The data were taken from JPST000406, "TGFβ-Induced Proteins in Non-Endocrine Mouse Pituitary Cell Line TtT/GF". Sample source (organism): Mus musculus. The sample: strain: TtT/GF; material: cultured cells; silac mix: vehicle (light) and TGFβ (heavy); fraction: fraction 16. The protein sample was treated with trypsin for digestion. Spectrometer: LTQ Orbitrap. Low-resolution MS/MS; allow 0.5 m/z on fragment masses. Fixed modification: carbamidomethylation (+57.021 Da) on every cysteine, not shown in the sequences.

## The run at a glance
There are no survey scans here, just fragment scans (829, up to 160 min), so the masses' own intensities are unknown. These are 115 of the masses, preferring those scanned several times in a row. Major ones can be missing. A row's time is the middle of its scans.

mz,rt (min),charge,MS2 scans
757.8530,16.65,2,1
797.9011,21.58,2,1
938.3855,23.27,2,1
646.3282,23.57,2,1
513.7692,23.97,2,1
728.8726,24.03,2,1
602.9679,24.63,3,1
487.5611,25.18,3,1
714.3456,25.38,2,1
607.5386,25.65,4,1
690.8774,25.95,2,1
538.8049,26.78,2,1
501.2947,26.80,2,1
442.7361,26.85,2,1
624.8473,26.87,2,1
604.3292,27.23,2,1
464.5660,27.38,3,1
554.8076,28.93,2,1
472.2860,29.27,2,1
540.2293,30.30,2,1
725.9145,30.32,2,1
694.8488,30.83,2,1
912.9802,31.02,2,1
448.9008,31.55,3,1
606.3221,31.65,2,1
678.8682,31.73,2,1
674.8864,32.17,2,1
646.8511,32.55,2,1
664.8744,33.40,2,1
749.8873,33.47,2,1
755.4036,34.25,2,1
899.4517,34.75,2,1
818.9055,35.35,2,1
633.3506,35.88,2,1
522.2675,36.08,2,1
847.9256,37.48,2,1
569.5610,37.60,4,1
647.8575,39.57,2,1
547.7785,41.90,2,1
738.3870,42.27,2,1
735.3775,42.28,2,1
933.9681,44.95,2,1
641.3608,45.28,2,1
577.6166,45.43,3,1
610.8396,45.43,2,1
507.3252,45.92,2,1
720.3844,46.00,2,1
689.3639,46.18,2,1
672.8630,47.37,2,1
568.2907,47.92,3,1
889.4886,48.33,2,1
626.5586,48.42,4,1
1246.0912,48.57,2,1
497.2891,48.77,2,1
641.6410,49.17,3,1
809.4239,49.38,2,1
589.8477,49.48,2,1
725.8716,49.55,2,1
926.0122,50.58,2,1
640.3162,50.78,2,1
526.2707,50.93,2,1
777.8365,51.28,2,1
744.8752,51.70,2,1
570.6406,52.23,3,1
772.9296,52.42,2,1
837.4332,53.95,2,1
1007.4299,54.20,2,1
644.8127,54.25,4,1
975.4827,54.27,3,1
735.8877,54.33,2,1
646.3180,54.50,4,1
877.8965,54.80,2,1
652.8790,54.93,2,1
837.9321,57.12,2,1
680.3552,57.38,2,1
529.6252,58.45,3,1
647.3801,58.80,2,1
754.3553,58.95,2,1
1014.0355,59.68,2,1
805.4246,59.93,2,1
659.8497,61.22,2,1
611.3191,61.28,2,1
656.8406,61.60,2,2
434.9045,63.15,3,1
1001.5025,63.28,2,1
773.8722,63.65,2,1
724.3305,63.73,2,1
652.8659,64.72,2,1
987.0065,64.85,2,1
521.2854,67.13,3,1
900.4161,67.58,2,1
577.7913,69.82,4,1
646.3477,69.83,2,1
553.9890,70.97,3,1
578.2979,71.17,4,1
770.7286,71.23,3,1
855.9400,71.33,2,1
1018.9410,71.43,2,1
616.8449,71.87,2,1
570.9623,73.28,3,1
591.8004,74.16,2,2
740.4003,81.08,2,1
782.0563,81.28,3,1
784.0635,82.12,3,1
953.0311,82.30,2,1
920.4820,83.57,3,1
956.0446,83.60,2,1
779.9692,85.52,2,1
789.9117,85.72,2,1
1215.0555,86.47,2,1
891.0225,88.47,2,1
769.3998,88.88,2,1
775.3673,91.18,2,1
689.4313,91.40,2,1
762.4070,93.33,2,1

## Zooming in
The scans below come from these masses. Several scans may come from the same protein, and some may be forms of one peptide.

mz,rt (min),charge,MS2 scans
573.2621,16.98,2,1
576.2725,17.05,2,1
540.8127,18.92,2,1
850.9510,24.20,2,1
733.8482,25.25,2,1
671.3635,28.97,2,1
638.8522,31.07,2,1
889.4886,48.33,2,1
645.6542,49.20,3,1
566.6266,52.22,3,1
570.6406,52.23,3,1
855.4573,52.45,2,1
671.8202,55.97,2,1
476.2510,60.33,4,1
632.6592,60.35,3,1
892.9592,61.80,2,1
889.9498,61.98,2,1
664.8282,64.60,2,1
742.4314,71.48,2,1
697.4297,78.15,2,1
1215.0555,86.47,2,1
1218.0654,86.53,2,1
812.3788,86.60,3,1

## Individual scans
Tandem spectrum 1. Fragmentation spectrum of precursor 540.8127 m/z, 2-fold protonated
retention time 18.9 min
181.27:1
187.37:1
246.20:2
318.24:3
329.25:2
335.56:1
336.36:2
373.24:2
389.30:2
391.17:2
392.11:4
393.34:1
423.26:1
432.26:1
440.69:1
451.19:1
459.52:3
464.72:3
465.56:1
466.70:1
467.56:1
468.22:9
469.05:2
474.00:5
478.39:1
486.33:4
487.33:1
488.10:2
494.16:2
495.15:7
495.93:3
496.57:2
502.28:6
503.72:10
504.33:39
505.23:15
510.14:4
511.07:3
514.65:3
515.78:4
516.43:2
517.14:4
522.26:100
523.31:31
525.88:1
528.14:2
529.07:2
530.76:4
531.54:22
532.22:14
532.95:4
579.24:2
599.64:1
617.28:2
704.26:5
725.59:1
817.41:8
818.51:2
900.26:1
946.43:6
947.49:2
Leading candidate: K(+6)ELSDIAHR(+6)
Conf.: near certain
Runners-up: none found
Annotated peaks:
531.54: precursor-H2O^2
817.41: y7
946.43: y8
502.28: y4
704.26: y6
464.72: y8-H2O^2
318.24: y2
818.51: y7 isotope
389.30: y3
947.49: y8 isotope

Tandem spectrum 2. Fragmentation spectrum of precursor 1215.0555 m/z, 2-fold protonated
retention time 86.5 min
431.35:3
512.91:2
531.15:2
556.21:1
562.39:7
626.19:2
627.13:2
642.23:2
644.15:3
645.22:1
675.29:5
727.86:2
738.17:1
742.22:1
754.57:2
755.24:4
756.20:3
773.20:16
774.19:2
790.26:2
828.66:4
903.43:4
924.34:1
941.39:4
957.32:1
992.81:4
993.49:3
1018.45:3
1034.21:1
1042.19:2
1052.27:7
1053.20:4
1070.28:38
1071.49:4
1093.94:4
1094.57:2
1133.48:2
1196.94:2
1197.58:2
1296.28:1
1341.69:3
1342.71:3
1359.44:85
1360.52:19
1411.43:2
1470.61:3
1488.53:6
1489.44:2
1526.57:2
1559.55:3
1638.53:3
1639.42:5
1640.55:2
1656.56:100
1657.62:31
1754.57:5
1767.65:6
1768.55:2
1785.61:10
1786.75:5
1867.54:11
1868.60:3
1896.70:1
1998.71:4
Leading candidate: IESDAQEPAEPEDDLDIMLGNK
Conf.: near certain
Runners-up: none found
Annotated peaks:
1656.56: y15
1359.44: y12
1070.28: b10
1657.62: y15 isotope
1360.52: y12 isotope
773.20: b7
1867.54: b17
1785.61: y16
562.39: y5
1052.27: b10-H2O
1488.53: y13
1767.65: y16-H2O
1754.57: b16
1639.42: b15
1786.75: y16 isotope
675.29: y6
992.81: y18^2
828.66: y15^2
1093.94: y20^2
755.24: b7-H2O
1998.71: b18
903.43: y8
941.39: b9
644.15: b6
1868.60: b17 isotope
1018.45: y9
1470.61: y13-H2O
1559.55: y14
1638.53: y15-H2O
431.35: y4
1133.48: y10
774.19: b7 isotope
790.26: y7
1489.44: y13 isotope
1411.43: b13
627.13: b6-NH3
1640.55: b15 isotope
626.19: b6-H2O
645.22: b6 isotope
924.34: b9-NH3

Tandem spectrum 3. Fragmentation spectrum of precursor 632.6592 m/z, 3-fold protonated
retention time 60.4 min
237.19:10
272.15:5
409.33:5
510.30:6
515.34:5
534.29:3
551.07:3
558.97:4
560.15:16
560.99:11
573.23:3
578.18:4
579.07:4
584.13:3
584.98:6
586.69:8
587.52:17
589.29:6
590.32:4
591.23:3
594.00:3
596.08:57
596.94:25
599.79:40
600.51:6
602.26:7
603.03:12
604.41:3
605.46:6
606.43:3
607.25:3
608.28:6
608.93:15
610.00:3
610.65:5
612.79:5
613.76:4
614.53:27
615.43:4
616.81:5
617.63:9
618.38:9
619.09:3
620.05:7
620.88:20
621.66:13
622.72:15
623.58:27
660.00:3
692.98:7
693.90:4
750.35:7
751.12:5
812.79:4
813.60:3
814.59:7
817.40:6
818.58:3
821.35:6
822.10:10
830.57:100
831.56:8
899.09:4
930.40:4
Leading candidate: VHCDVQQVLGHLTHPR
Conf.: near certain
Runners-up: none found
Annotated peaks:
830.57: y14^2
599.79: y15^3
623.58: y5
560.15: b10-H2O^2 or b10-NH3^2
237.19: b2
692.98: y12^2
510.30: y4
817.40: y7
272.15: y2
515.34: y9^2
930.40: y8
899.09: y15^2
818.58: y7 isotope

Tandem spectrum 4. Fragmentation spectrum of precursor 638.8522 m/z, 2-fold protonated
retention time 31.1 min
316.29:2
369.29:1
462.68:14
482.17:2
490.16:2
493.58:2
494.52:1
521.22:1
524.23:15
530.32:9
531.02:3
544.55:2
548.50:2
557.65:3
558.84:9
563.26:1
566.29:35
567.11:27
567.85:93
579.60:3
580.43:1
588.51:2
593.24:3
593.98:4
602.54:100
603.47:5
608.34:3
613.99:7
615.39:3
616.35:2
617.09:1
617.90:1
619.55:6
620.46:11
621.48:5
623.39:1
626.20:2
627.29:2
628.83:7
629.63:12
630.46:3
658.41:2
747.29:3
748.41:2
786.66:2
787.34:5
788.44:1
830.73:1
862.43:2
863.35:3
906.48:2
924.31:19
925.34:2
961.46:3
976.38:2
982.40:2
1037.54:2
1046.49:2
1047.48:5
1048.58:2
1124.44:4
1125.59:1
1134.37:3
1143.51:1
Leading candidate: AAPIHEQTLYK(+6)
Conf.: near certain
Runners-up: none found
Annotated peaks:
567.85: y9^2
924.31: y7
462.68: y7^2
629.63: precursor-H2O^2
530.32: y4
558.84: y9-H2O^2
787.34: y6
1124.44: b10
961.46: b9
747.29: b7
925.34: y7 isotope
658.41: y5
490.16: b5
788.44: y6 isotope
1125.59: b10 isotope

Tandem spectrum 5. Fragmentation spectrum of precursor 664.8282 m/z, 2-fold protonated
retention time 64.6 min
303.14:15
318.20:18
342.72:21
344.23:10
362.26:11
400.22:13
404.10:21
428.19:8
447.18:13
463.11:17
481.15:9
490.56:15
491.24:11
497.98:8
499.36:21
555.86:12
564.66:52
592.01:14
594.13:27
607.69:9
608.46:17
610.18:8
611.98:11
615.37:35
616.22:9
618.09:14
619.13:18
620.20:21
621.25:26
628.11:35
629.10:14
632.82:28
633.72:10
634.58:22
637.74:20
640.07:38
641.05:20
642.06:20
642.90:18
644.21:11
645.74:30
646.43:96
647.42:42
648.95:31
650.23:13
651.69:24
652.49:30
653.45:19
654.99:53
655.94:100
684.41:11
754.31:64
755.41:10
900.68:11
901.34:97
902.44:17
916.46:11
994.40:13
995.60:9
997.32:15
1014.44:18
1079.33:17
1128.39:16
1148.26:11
Leading candidate: VTNLFCFEHR(+6)
Conf.: near certain
Runners-up: none found
Annotated peaks:
655.94: precursor-H2O^2
901.34: y6
754.31: y5
564.66: y8^2
615.37: y9^2
594.13: y4
318.20: y2
1014.44: y7
902.44: y6 isotope
1128.39: y8
994.40: b8-NH3
447.18: y3
400.22: a4
755.41: y5 isotope
428.19: b4

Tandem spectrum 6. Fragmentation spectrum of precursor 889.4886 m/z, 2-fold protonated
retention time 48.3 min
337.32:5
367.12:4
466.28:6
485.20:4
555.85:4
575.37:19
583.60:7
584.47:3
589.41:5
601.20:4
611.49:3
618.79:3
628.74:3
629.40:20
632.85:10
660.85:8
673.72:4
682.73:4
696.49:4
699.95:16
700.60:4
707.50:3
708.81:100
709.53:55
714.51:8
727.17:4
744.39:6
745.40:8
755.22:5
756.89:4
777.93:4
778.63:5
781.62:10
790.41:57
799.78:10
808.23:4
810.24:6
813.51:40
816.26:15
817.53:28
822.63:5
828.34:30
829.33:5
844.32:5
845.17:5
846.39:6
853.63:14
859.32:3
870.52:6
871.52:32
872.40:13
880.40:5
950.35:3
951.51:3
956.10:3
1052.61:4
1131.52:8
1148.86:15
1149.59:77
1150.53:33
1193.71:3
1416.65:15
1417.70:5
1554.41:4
Leading candidate: VVYPGLPSHPQHELAK(+6)
Conf.: near certain
Runners-up: none found
Annotated peaks:
708.81: y13^2
1149.59: y10
790.41: y14^2
813.51: b8
1150.53: y10 isotope
828.34: y7
629.40: b6
575.37: y10^2
699.95: y13-H2O^2
1416.65: y13
781.62: y14-H2O^2
714.51: y6-NH3
1131.52: y10-H2O
466.28: y4
1417.70: y13 isotope
337.32: y3
829.33: y7 isotope
1052.61: y9
950.35: b9
611.49: b6-H2O

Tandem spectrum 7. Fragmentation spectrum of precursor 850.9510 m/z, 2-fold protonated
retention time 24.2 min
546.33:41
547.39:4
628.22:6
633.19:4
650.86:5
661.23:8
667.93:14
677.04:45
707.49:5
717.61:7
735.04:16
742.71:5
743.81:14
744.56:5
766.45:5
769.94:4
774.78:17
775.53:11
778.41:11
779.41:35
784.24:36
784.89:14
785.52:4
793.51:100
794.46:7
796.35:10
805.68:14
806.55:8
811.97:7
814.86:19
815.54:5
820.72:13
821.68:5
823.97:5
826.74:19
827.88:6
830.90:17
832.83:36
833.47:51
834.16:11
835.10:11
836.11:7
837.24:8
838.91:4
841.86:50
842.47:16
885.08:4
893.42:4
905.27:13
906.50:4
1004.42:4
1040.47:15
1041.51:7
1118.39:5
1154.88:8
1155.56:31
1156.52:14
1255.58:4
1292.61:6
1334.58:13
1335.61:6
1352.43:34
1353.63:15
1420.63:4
Leading candidate: DVK(+6)PHNVMIDHQQK(+6)
Conf.: near certain
Runners-up: none found
Annotated peaks:
793.51: y13^2
841.86: precursor-H2O^2
677.04: y11^2
546.33: y4
779.41: b7-NH3
1352.43: y11
1155.56: b10
735.04: y12-H2O^2
1040.47: b9
667.93: y11-H2O^2
1156.52: b10 isotope
743.81: y12^2
905.27: y7
1334.58: y11-H2O
778.41: b7-H2O
796.35: b7
661.23: y5
1041.51: b9 isotope
1292.61: b11
628.22: y10^2
1118.39: y9
1255.58: y10
1004.42: y8
547.39: y4 isotope
1420.63: b12

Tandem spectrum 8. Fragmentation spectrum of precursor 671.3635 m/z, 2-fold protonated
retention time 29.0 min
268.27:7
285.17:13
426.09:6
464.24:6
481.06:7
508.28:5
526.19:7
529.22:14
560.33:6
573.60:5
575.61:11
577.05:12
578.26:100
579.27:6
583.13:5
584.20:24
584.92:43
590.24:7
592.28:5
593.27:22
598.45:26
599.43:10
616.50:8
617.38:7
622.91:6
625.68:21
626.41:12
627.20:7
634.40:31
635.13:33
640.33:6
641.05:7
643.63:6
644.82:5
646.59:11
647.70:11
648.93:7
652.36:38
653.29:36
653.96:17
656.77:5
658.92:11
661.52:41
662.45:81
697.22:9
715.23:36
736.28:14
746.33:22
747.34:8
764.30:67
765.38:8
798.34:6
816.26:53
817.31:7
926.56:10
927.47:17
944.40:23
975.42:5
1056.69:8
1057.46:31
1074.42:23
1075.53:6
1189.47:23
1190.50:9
Leading candidate: GVQLQTHPNVDK(+6)
Conf.: near certain
Runners-up: none found
Annotated peaks:
578.26: y5
662.45: precursor-H2O^2
764.30: b7
816.26: y7
715.23: y6
1057.46: y9
584.20: y10-H2O^2
1189.47: b11
944.40: y8
1074.42: b10
746.33: b7-H2O
593.27: y10^2
529.22: y9^2
736.28: a7
285.17: b3
1190.50: b11 isotope
697.22: y6-H2O
765.38: b7 isotope
627.20: b6
817.31: y7 isotope
481.06: y4
526.19: b5
579.27: y5 isotope
798.34: y7-H2O
1075.53: b10 isotope
508.28: b5-H2O
975.42: b9

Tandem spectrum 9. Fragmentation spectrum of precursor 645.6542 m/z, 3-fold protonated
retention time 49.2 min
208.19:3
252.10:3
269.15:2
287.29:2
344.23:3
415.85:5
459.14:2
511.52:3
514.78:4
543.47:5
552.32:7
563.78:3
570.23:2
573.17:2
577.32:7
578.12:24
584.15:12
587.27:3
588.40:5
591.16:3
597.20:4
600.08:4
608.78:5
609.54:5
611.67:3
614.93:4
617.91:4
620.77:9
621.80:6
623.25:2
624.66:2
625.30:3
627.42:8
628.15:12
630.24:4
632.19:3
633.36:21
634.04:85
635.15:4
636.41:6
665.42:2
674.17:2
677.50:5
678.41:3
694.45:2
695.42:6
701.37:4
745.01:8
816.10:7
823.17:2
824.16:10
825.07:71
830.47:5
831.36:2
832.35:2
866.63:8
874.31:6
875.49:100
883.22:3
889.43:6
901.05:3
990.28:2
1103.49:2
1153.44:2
Leading candidate: GQTCVVHYTGMLEDGK(+6)K(+6)
Conf.: near certain
Runners-up: none found
Annotated peaks:
875.49: y15^2
825.07: y14^2 or b15^2
578.12: y15-H2O^3
584.15: y15^3
628.15: b6-NH3
620.77: y16-H2O^3
866.63: y15-H2O^2
745.01: y13^2
577.32: y10^2
552.32: b10^2
695.42: y12^2
889.43: y8
588.40: y5
701.37: y6
617.91: b11^2
344.23: y3
1103.49: b10

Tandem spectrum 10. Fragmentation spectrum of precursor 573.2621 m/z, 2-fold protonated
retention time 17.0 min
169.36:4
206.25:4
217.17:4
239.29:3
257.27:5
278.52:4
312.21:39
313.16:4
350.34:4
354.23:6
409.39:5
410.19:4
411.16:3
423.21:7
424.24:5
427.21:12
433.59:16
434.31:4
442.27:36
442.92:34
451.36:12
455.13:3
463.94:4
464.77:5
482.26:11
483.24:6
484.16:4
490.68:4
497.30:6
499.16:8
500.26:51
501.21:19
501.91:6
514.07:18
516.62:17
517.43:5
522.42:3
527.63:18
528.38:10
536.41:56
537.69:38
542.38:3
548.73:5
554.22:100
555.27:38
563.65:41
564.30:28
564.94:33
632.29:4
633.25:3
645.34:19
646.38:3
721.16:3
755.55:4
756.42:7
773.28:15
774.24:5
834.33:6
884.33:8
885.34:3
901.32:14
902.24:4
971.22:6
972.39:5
Leading candidate: IMQQMSDHR
Conf.: near certain
Runners-up: none found
Annotated peaks:
312.21: y2
442.27: y7-H2O^2
564.30: precursor-H2O^2
645.34: y5
514.07: y4
516.62: y8^2
773.28: y6
901.32: y7
451.36: y7^2
427.21: y3
884.33: y7-NH3
834.33: b7
774.24: y6 isotope
217.17: a2
632.29: b5
902.24: y7 isotope
646.38: y5 isotope
885.34: y7-NH3 isotope

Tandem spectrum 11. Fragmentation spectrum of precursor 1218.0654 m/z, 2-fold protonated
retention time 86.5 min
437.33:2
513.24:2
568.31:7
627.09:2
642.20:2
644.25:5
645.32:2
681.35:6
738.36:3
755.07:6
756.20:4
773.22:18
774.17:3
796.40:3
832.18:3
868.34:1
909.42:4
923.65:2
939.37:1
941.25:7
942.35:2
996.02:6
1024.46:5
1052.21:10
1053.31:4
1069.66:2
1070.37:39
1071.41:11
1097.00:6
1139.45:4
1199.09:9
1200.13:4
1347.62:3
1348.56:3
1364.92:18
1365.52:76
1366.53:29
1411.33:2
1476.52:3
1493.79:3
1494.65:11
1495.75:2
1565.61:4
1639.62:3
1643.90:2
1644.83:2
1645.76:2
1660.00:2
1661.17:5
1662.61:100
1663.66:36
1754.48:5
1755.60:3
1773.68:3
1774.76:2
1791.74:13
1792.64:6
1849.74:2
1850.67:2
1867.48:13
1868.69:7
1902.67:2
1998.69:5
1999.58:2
Against scan 2, the neutral mass is about 6.02 Da heavier. Recurring here: scan 2's b6, b7, b9, b10, b15, b16, b17 and b18. Shifted by that mass: that scan's y4 to 437.33, y5 to 568.31, y6 to 681.35, y7 to 796.40, y8 to 909.42.
Leading candidate: IESDAQEPAEPEDDLDIMLGNK(+6)
Conf.: near certain
Runners-up: none found
Annotated peaks:
1662.61: y15
1365.52: y12
1070.37: b10
1663.66: y15 isotope
1366.53: y12 isotope
773.22: b7
1791.74: y16
1867.48: b17
1071.41: b10 isotope
1494.65: y13
1052.21: b10-H2O
568.31: y5
941.25: b9
1792.64: y16 isotope
755.07: b7-H2O
996.02: y18^2
681.35: y6
1097.00: y20^2
1998.69: b18
644.25: b6
1754.48: b16
1024.46: y9
1565.61: y14
909.42: y8
1139.45: y10
1755.60: b16 isotope
1773.68: y16-H2O
1348.56: y12-NH3
774.17: b7 isotope
1347.62: y12-H2O
796.40: y7
1639.62: b15
1476.52: y13-H2O
437.33: y4
627.09: b6-NH3
1999.58: b18 isotope
1849.74: b17-H2O
1495.75: y13 isotope
645.32: b6 isotope
942.35: b9 isotope

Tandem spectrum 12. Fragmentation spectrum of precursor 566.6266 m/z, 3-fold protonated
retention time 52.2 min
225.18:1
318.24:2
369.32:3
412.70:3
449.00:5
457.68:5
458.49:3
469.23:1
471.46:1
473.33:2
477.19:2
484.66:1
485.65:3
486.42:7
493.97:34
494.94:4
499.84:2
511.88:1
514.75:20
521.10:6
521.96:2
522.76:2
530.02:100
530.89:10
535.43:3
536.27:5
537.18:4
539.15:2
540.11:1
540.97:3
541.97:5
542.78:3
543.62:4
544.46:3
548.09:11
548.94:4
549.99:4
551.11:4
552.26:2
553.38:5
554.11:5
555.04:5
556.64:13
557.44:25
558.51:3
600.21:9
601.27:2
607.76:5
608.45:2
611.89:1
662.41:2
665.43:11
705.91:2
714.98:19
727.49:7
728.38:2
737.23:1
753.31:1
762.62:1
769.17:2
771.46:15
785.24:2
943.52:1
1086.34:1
Leading candidate: GVIVDKDFSHPQMPK
Conf.: near certain
Runners-up: none found
Annotated peaks:
514.75: y13^3
714.98: y12^2
771.46: y13^2
665.43: y11^2
548.09: y14^3
600.21: y5
727.49: b7
607.76: y10^2
549.99: b10^2
412.70: y7^2
728.38: b7 isotope
601.27: y5 isotope

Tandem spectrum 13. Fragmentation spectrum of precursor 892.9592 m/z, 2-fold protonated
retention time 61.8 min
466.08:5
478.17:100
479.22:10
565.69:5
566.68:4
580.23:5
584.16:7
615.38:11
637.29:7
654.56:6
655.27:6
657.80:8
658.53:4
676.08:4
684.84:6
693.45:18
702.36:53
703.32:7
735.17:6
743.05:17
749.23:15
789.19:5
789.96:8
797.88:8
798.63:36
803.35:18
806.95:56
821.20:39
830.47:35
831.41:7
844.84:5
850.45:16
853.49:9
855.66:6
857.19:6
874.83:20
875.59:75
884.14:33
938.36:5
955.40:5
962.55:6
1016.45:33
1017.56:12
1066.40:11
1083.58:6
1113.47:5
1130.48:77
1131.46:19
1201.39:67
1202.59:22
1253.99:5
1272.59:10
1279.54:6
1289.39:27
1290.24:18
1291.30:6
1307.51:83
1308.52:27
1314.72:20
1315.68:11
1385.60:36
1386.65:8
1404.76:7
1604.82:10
Leading candidate: GDQVALANWQSHPSLR(+6)
Conf.: near certain
Runners-up: none found
Annotated peaks:
478.17: y4
1307.51: b12
1130.48: y9
1201.39: y10
806.95: y14^2
702.36: y6
1385.60: y12
830.47: y7
884.14: precursor-H2O^2
1016.45: y8
1308.52: b12 isotope
1314.72: y11
1131.46: y9 isotope
693.45: y12^2
803.35: b15^2
743.05: y13^2
1017.56: y8 isotope
615.38: y5
1066.40: b10-NH3
1315.68: y11 isotope
479.22: y4 isotope
1604.82: b15
797.88: y14-H2O^2
657.80: y11^2
584.16: b6
703.32: y6 isotope
831.41: y7 isotope
637.29: b7-H2O
1404.76: b13
655.27: b7
1279.54: a12
1083.58: b10
1113.47: y9-NH3
565.69: y9^2
955.40: b9
938.36: b9-NH3

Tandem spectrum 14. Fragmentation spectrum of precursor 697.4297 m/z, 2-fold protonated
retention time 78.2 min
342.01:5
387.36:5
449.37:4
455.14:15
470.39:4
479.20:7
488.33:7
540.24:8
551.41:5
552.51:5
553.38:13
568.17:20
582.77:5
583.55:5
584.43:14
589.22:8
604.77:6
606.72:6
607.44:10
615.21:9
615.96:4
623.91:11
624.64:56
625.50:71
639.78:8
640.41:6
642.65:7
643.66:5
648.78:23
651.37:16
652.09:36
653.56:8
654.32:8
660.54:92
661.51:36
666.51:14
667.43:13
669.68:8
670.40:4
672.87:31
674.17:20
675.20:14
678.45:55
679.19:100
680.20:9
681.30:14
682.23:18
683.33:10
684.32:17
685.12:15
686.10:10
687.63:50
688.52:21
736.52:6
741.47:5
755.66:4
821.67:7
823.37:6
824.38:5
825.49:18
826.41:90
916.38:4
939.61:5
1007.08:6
Leading candidate: LLLDIPLQTPHK(+6)
Conf.: toss-up
Runners-up: none found
Annotated peaks:
826.41: y7
568.17: b5
455.14: b4
584.43: y10^2
540.24: a5
488.33: y4
939.61: y8

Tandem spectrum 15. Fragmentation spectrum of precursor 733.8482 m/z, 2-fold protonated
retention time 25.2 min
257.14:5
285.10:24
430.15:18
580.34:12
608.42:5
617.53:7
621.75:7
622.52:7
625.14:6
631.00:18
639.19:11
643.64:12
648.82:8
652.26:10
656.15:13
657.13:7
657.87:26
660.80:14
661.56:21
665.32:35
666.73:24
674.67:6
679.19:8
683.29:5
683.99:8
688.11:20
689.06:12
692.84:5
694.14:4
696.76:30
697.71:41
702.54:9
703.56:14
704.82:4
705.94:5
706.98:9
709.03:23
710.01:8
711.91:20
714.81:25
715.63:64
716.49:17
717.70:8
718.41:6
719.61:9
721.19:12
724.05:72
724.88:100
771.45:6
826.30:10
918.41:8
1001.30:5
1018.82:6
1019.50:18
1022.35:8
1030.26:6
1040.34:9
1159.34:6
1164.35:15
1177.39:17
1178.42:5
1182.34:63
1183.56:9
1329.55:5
Leading candidate: HFYTFTNEHHK(+6)
Conf.: near certain
Runners-up: none found
Annotated peaks:
724.88: precursor-H2O^2
1182.34: y9
665.32: y10^2
657.87: b10^2
285.10: b2
430.15: b3-H2O
1019.50: y8
1177.39: b9
652.26: y5-H2O
1040.34: b8
918.41: y7
1022.35: b8-H2O
771.45: y6
1159.34: b9-H2O
257.14: a2
1178.42: b9 isotope
1329.55: y10

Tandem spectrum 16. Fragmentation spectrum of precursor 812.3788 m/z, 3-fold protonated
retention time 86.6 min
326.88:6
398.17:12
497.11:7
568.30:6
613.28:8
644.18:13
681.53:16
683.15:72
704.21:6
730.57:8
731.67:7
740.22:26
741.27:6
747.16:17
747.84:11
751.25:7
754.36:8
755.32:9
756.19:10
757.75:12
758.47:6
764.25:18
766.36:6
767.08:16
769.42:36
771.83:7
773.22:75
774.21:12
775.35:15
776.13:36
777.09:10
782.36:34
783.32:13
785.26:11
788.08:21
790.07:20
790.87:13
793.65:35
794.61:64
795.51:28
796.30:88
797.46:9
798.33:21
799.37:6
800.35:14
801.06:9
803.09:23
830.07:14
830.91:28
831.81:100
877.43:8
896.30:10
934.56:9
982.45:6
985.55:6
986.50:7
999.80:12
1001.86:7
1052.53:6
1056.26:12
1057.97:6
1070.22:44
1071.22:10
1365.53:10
The same neutral mass as scan 11, in a different charge state and at about the same time. Recurring here: scan 11's b6, b7, b10, y5, y6, y7 and y12.
Leading candidate: IESDAQEPAEPEDDLDIMLGNK(+6)
Conf.: very likely
Runners-up: none found
Annotated peaks:
831.81: y15^2
796.30: y7
773.22: b7
683.15: y12^2
1070.22: b10
764.25: b14^2
681.53: y6
644.18: b6
1056.26: b19^2
999.80: b18^2
774.21: b7 isotope
747.84: y13^2
1071.22: b10 isotope
1365.53: y12
896.30: y16^2
756.19: b7-NH3
934.56: b17^2
797.46: y7 isotope
568.30: y5
1052.53: b10-H2O

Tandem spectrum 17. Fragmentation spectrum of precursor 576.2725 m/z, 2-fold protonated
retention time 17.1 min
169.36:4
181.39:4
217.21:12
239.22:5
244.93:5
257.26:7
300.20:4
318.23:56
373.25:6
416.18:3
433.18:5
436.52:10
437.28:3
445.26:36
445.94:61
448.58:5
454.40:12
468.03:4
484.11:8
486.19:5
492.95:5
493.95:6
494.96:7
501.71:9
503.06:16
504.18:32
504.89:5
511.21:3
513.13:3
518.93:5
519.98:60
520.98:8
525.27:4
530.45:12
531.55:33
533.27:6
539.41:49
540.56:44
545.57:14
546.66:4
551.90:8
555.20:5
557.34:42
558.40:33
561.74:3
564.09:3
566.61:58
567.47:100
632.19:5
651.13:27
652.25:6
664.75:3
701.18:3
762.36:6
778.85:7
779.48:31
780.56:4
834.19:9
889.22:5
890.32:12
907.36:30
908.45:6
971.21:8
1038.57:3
Compared with scan 10, this peptide measures about 6.02 Da heavier. The peaks in common include scan 10's b5 and b7. Moved by the same mass: that scan's y2 to 318.23, y3 to 433.18, y5 to 651.13, y6 to 779.48, y7 to 907.36.
Leading candidate: IMQQMSDHR(+6)
Conf.: near certain
Runners-up: none found
Annotated peaks:
567.47: precursor-H2O^2
519.98: y4 or y8^2
318.23: y2
779.48: y6
907.36: y7
651.13: y5
503.06: y4-NH3
890.32: y7-NH3
217.21: a2
454.40: y7^2
834.19: b7
484.11: b4-NH3
908.45: y7 isotope
762.36: y6-NH3
373.25: b3
652.25: y5 isotope
433.18: y3
632.19: b5
300.20: y2-H2O
780.56: y6 isotope
416.18: y3-NH3
701.18: b6-H2O

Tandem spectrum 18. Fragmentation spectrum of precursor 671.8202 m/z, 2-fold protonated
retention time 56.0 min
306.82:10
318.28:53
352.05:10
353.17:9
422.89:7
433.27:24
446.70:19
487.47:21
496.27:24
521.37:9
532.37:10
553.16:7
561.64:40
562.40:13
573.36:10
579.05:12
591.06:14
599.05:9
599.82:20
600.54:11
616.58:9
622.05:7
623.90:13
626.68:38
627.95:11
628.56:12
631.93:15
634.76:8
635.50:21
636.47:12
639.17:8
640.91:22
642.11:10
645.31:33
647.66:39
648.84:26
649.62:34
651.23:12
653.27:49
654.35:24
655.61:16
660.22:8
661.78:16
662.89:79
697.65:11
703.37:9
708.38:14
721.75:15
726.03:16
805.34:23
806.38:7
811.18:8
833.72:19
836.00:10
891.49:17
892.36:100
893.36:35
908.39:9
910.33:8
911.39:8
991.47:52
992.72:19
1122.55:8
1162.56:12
Leading candidate: GYMVSCLVDHR(+6)
Conf.: near certain
Runners-up: none found
Annotated peaks:
892.36: y7
662.89: precursor-H2O^2
318.28: y2
991.47: y8
561.64: y9^2
893.36: y7 isotope
645.31: y5
496.27: y8^2
433.27: y3
805.34: y6
446.70: y7^2
1162.56: b10
352.05: b3
532.37: y4
910.33: b8
1122.55: y9
811.18: b7
806.38: y6 isotope

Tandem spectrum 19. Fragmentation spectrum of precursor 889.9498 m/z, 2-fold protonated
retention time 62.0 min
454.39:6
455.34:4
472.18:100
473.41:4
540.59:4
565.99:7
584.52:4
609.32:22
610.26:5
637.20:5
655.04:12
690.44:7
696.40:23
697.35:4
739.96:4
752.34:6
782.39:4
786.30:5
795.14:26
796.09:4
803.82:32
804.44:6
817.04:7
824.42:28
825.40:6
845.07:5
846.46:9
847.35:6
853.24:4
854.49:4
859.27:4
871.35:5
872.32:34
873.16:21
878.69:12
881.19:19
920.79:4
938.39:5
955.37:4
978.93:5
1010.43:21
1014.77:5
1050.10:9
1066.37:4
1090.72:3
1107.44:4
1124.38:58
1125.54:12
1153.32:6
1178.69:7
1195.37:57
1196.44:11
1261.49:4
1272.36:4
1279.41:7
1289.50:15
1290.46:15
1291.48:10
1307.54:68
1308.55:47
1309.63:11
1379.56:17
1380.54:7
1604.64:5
Compared with scan 13, this peptide measures about 6.02 Da lighter. Recurring here: scan 13's b9, b12 and b15. Shifted by that mass: scan 13's y4 to 472.18, y5 to 609.32, y6 to 696.40, y7 to 824.42, y8 to 1010.43.
Leading candidate: GDQVALANWQSHPSLR
Conf.: near certain
Runners-up: none found
Annotated peaks:
472.18: y4
1307.54: b12
1124.38: y9
1195.37: y10
1308.55: y11
803.82: y14^2
824.42: y7
696.40: y6
609.32: y5
1010.43: y8
881.19: precursor-H2O^2
1379.56: y12
1289.50: b12-H2O
1125.54: y9 isotope
655.04: y11^2 or b7
1196.44: y10 isotope
1309.63: y11 isotope
690.44: y12^2
1380.54: y12 isotope
752.34: b8-NH3
825.40: y7 isotope
1153.32: b11-NH3
610.26: y5 isotope
637.20: b7-H2O
938.39: b9-NH3
1604.64: b15
739.96: y13^2
697.35: y6 isotope
1107.44: y9-NH3
955.37: b9
1066.37: b10-NH3

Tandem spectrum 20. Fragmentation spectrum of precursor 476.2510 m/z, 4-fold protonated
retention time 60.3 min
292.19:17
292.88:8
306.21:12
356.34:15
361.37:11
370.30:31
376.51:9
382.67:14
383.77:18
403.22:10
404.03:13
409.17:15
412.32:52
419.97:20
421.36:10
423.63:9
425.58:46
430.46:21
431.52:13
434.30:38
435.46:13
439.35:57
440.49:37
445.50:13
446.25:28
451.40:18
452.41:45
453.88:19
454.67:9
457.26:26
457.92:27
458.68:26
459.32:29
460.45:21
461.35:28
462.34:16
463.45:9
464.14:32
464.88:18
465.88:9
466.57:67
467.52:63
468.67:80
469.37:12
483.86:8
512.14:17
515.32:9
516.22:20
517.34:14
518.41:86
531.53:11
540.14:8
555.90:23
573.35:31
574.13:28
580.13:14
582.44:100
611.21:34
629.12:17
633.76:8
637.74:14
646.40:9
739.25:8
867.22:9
Leading candidate: VHCDVQQVLGHLTHPR(+6)
Conf.: near certain
Runners-up: none found
Annotated peaks:
582.44: y10^2
518.41: y9^2
468.67: y8^2
412.32: y7^2
434.30: b7^2
611.21: b5
370.30: b6^2
516.22: y4
512.14: b4
646.40: y11^2
739.25: b6
483.86: b8^2

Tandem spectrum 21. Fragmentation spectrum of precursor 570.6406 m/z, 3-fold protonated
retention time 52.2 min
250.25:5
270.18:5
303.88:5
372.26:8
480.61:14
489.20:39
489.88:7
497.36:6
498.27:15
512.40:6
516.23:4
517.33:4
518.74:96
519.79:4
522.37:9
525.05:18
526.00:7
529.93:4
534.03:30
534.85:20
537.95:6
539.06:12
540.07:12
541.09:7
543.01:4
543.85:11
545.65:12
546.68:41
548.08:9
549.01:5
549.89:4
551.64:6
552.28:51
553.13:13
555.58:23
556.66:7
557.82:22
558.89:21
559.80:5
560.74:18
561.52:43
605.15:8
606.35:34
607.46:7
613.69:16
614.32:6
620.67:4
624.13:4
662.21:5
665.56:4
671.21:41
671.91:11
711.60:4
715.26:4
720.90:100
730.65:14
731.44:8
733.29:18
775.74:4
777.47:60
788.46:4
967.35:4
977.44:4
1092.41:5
Relative to scan 12, the neutral mass is about 12.04 Da heavier. Moved by the same mass, divided by the ion's charge: that scan's y10^2 to 613.69, y11^2 to 671.21, y12^2 to 720.90, y13^2 to 777.47, y13^3 to 518.74.
Leading candidate: GVIVDK(+6)DFSHPQMPK(+6)
Conf.: near certain
Runners-up: none found
Annotated peaks:
720.90: y12^2
518.74: y13^3
777.47: y13^2
671.21: y11^2
546.68: y9^2
489.20: y8^2
606.35: y5
733.29: b7
613.69: y10^2
730.65: b13^2
543.85: b10-H2O^2
372.26: y6^2
607.46: y5 isotope
270.18: b3
250.25: y2
1092.41: y9
977.44: y8
665.56: b12^2

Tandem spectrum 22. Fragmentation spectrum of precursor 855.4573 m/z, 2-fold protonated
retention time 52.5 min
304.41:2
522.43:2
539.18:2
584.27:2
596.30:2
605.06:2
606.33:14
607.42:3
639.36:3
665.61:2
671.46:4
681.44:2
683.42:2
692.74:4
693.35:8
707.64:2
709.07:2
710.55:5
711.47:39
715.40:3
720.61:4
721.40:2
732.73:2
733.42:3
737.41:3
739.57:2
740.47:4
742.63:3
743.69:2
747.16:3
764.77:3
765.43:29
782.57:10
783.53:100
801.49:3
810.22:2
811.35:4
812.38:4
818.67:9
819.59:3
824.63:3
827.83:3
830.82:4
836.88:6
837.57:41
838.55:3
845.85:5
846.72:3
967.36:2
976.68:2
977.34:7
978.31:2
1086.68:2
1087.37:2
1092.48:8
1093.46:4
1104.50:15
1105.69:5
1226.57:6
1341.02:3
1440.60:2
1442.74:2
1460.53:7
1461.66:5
Same neutral mass as scan 21, in a different charge state and at about the same time. The peaks in common include that scan's b7, y5, y8, y9 and y11^2.
Leading candidate: GVIVDK(+6)DFSHPQMPK(+6)
Conf.: near certain
Runners-up: none found
Annotated peaks:
1104.50: b10
606.33: y5
1092.48: y9
977.34: y8
1460.53: b13
1226.57: y10
1105.69: b10 isotope
1461.66: b13 isotope
1093.46: y9 isotope
671.46: y11^2
733.42: b7
715.40: b7-H2O
607.42: y5 isotope
1440.60: y12
1442.74: b13-H2O
978.31: y8 isotope

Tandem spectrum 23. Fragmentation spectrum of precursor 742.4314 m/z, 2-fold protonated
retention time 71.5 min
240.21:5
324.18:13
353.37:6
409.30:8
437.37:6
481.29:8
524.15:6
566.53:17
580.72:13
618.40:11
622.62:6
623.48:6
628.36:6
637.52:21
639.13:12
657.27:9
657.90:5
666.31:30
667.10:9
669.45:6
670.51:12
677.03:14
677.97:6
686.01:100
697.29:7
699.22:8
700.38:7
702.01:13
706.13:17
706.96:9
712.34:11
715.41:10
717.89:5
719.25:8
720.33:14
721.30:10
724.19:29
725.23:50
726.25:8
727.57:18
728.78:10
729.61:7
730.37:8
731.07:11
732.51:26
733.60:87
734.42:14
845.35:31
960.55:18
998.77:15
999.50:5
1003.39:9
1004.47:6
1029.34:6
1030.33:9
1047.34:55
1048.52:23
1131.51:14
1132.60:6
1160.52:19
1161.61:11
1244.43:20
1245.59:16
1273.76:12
Leading candidate: IPLLSDLNHQISK(+6)
Conf.: near certain
Runners-up: none found
Annotated peaks:
686.01: y12^2
733.60: precursor-H2O^2
1047.34: y9
845.35: y7
666.31: b12^2
732.51: y6
1048.52: y9 isotope
637.52: y11^2
1244.43: b11
1160.52: y10
960.55: y8
1245.59: b11 isotope
1131.51: b10
580.72: y10^2
324.18: b3
1273.76: y11
639.13: b6
1161.61: y10 isotope
618.40: y5
1003.39: b9
409.30: a4
481.29: y4
1004.47: b9 isotope
1029.34: y9-H2O
1132.60: b10 isotope
437.37: b4
353.37: y3
628.36: y11-H2O^2
240.21: y2

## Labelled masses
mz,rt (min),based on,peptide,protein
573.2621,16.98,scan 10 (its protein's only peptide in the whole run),IMQQMSDHR,Ddah1 (rests on one peptide)
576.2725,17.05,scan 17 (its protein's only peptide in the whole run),IMQQMSDHR(+6),Ddah1 (rests on one peptide)
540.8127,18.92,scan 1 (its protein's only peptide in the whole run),K(+6)ELSDIAHR(+6),Aldoa (rests on one peptide)
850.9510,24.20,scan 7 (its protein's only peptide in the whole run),DVK(+6)PHNVMIDHQQK(+6),Csnk2a2 (rests on one peptide)
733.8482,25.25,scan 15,HFYTFTNEHHK(+6),Dis3
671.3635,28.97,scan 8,GVQLQTHPNVDK(+6),Arcn1
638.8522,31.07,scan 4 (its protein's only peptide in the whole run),AAPIHEQTLYK(+6),Mrpl37 (rests on one peptide)
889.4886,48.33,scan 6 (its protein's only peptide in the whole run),VVYPGLPSHPQHELAK(+6),Cth (rests on one peptide)
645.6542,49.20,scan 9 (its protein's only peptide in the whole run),GQTCVVHYTGMLEDGK(+6)K(+6),Fkbp1a (rests on one peptide)
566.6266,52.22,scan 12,GVIVDKDFSHPQMPK,Cct5
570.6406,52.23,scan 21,GVIVDK(+6)DFSHPQMPK(+6),Cct5
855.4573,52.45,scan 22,GVIVDK(+6)DFSHPQMPK(+6),Cct5
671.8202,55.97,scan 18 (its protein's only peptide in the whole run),GYMVSCLVDHR(+6),Glg1 (rests on one peptide)
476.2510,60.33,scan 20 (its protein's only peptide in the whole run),VHCDVQQVLGHLTHPR(+6),Ttll12 (rests on one peptide)
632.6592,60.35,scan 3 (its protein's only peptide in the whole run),VHCDVQQVLGHLTHPR,Ttll12 (rests on one peptide)
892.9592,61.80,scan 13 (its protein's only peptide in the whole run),GDQVALANWQSHPSLR(+6),Eif2b4 (rests on one peptide)
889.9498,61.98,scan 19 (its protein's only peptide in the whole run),GDQVALANWQSHPSLR,Eif2b4 (rests on one peptide)
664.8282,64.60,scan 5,VTNLFCFEHR(+6),Zfpl1
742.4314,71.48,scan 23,IPLLSDLNHQISK(+6),Prdx4
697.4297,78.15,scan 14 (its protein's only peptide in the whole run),LLLDIPLQTPHK(+6) (uncertain),"Ranbp2, if the peptide is right (rests on one peptide)"
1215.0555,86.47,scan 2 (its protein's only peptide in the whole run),IESDAQEPAEPEDDLDIMLGNK,Eif2s2 (rests on one peptide)
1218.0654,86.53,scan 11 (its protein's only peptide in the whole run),IESDAQEPAEPEDDLDIMLGNK(+6),Eif2s2 (rests on one peptide)
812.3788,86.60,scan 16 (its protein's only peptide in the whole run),IESDAQEPAEPEDDLDIMLGNK(+6),Eif2s2 (rests on one peptide)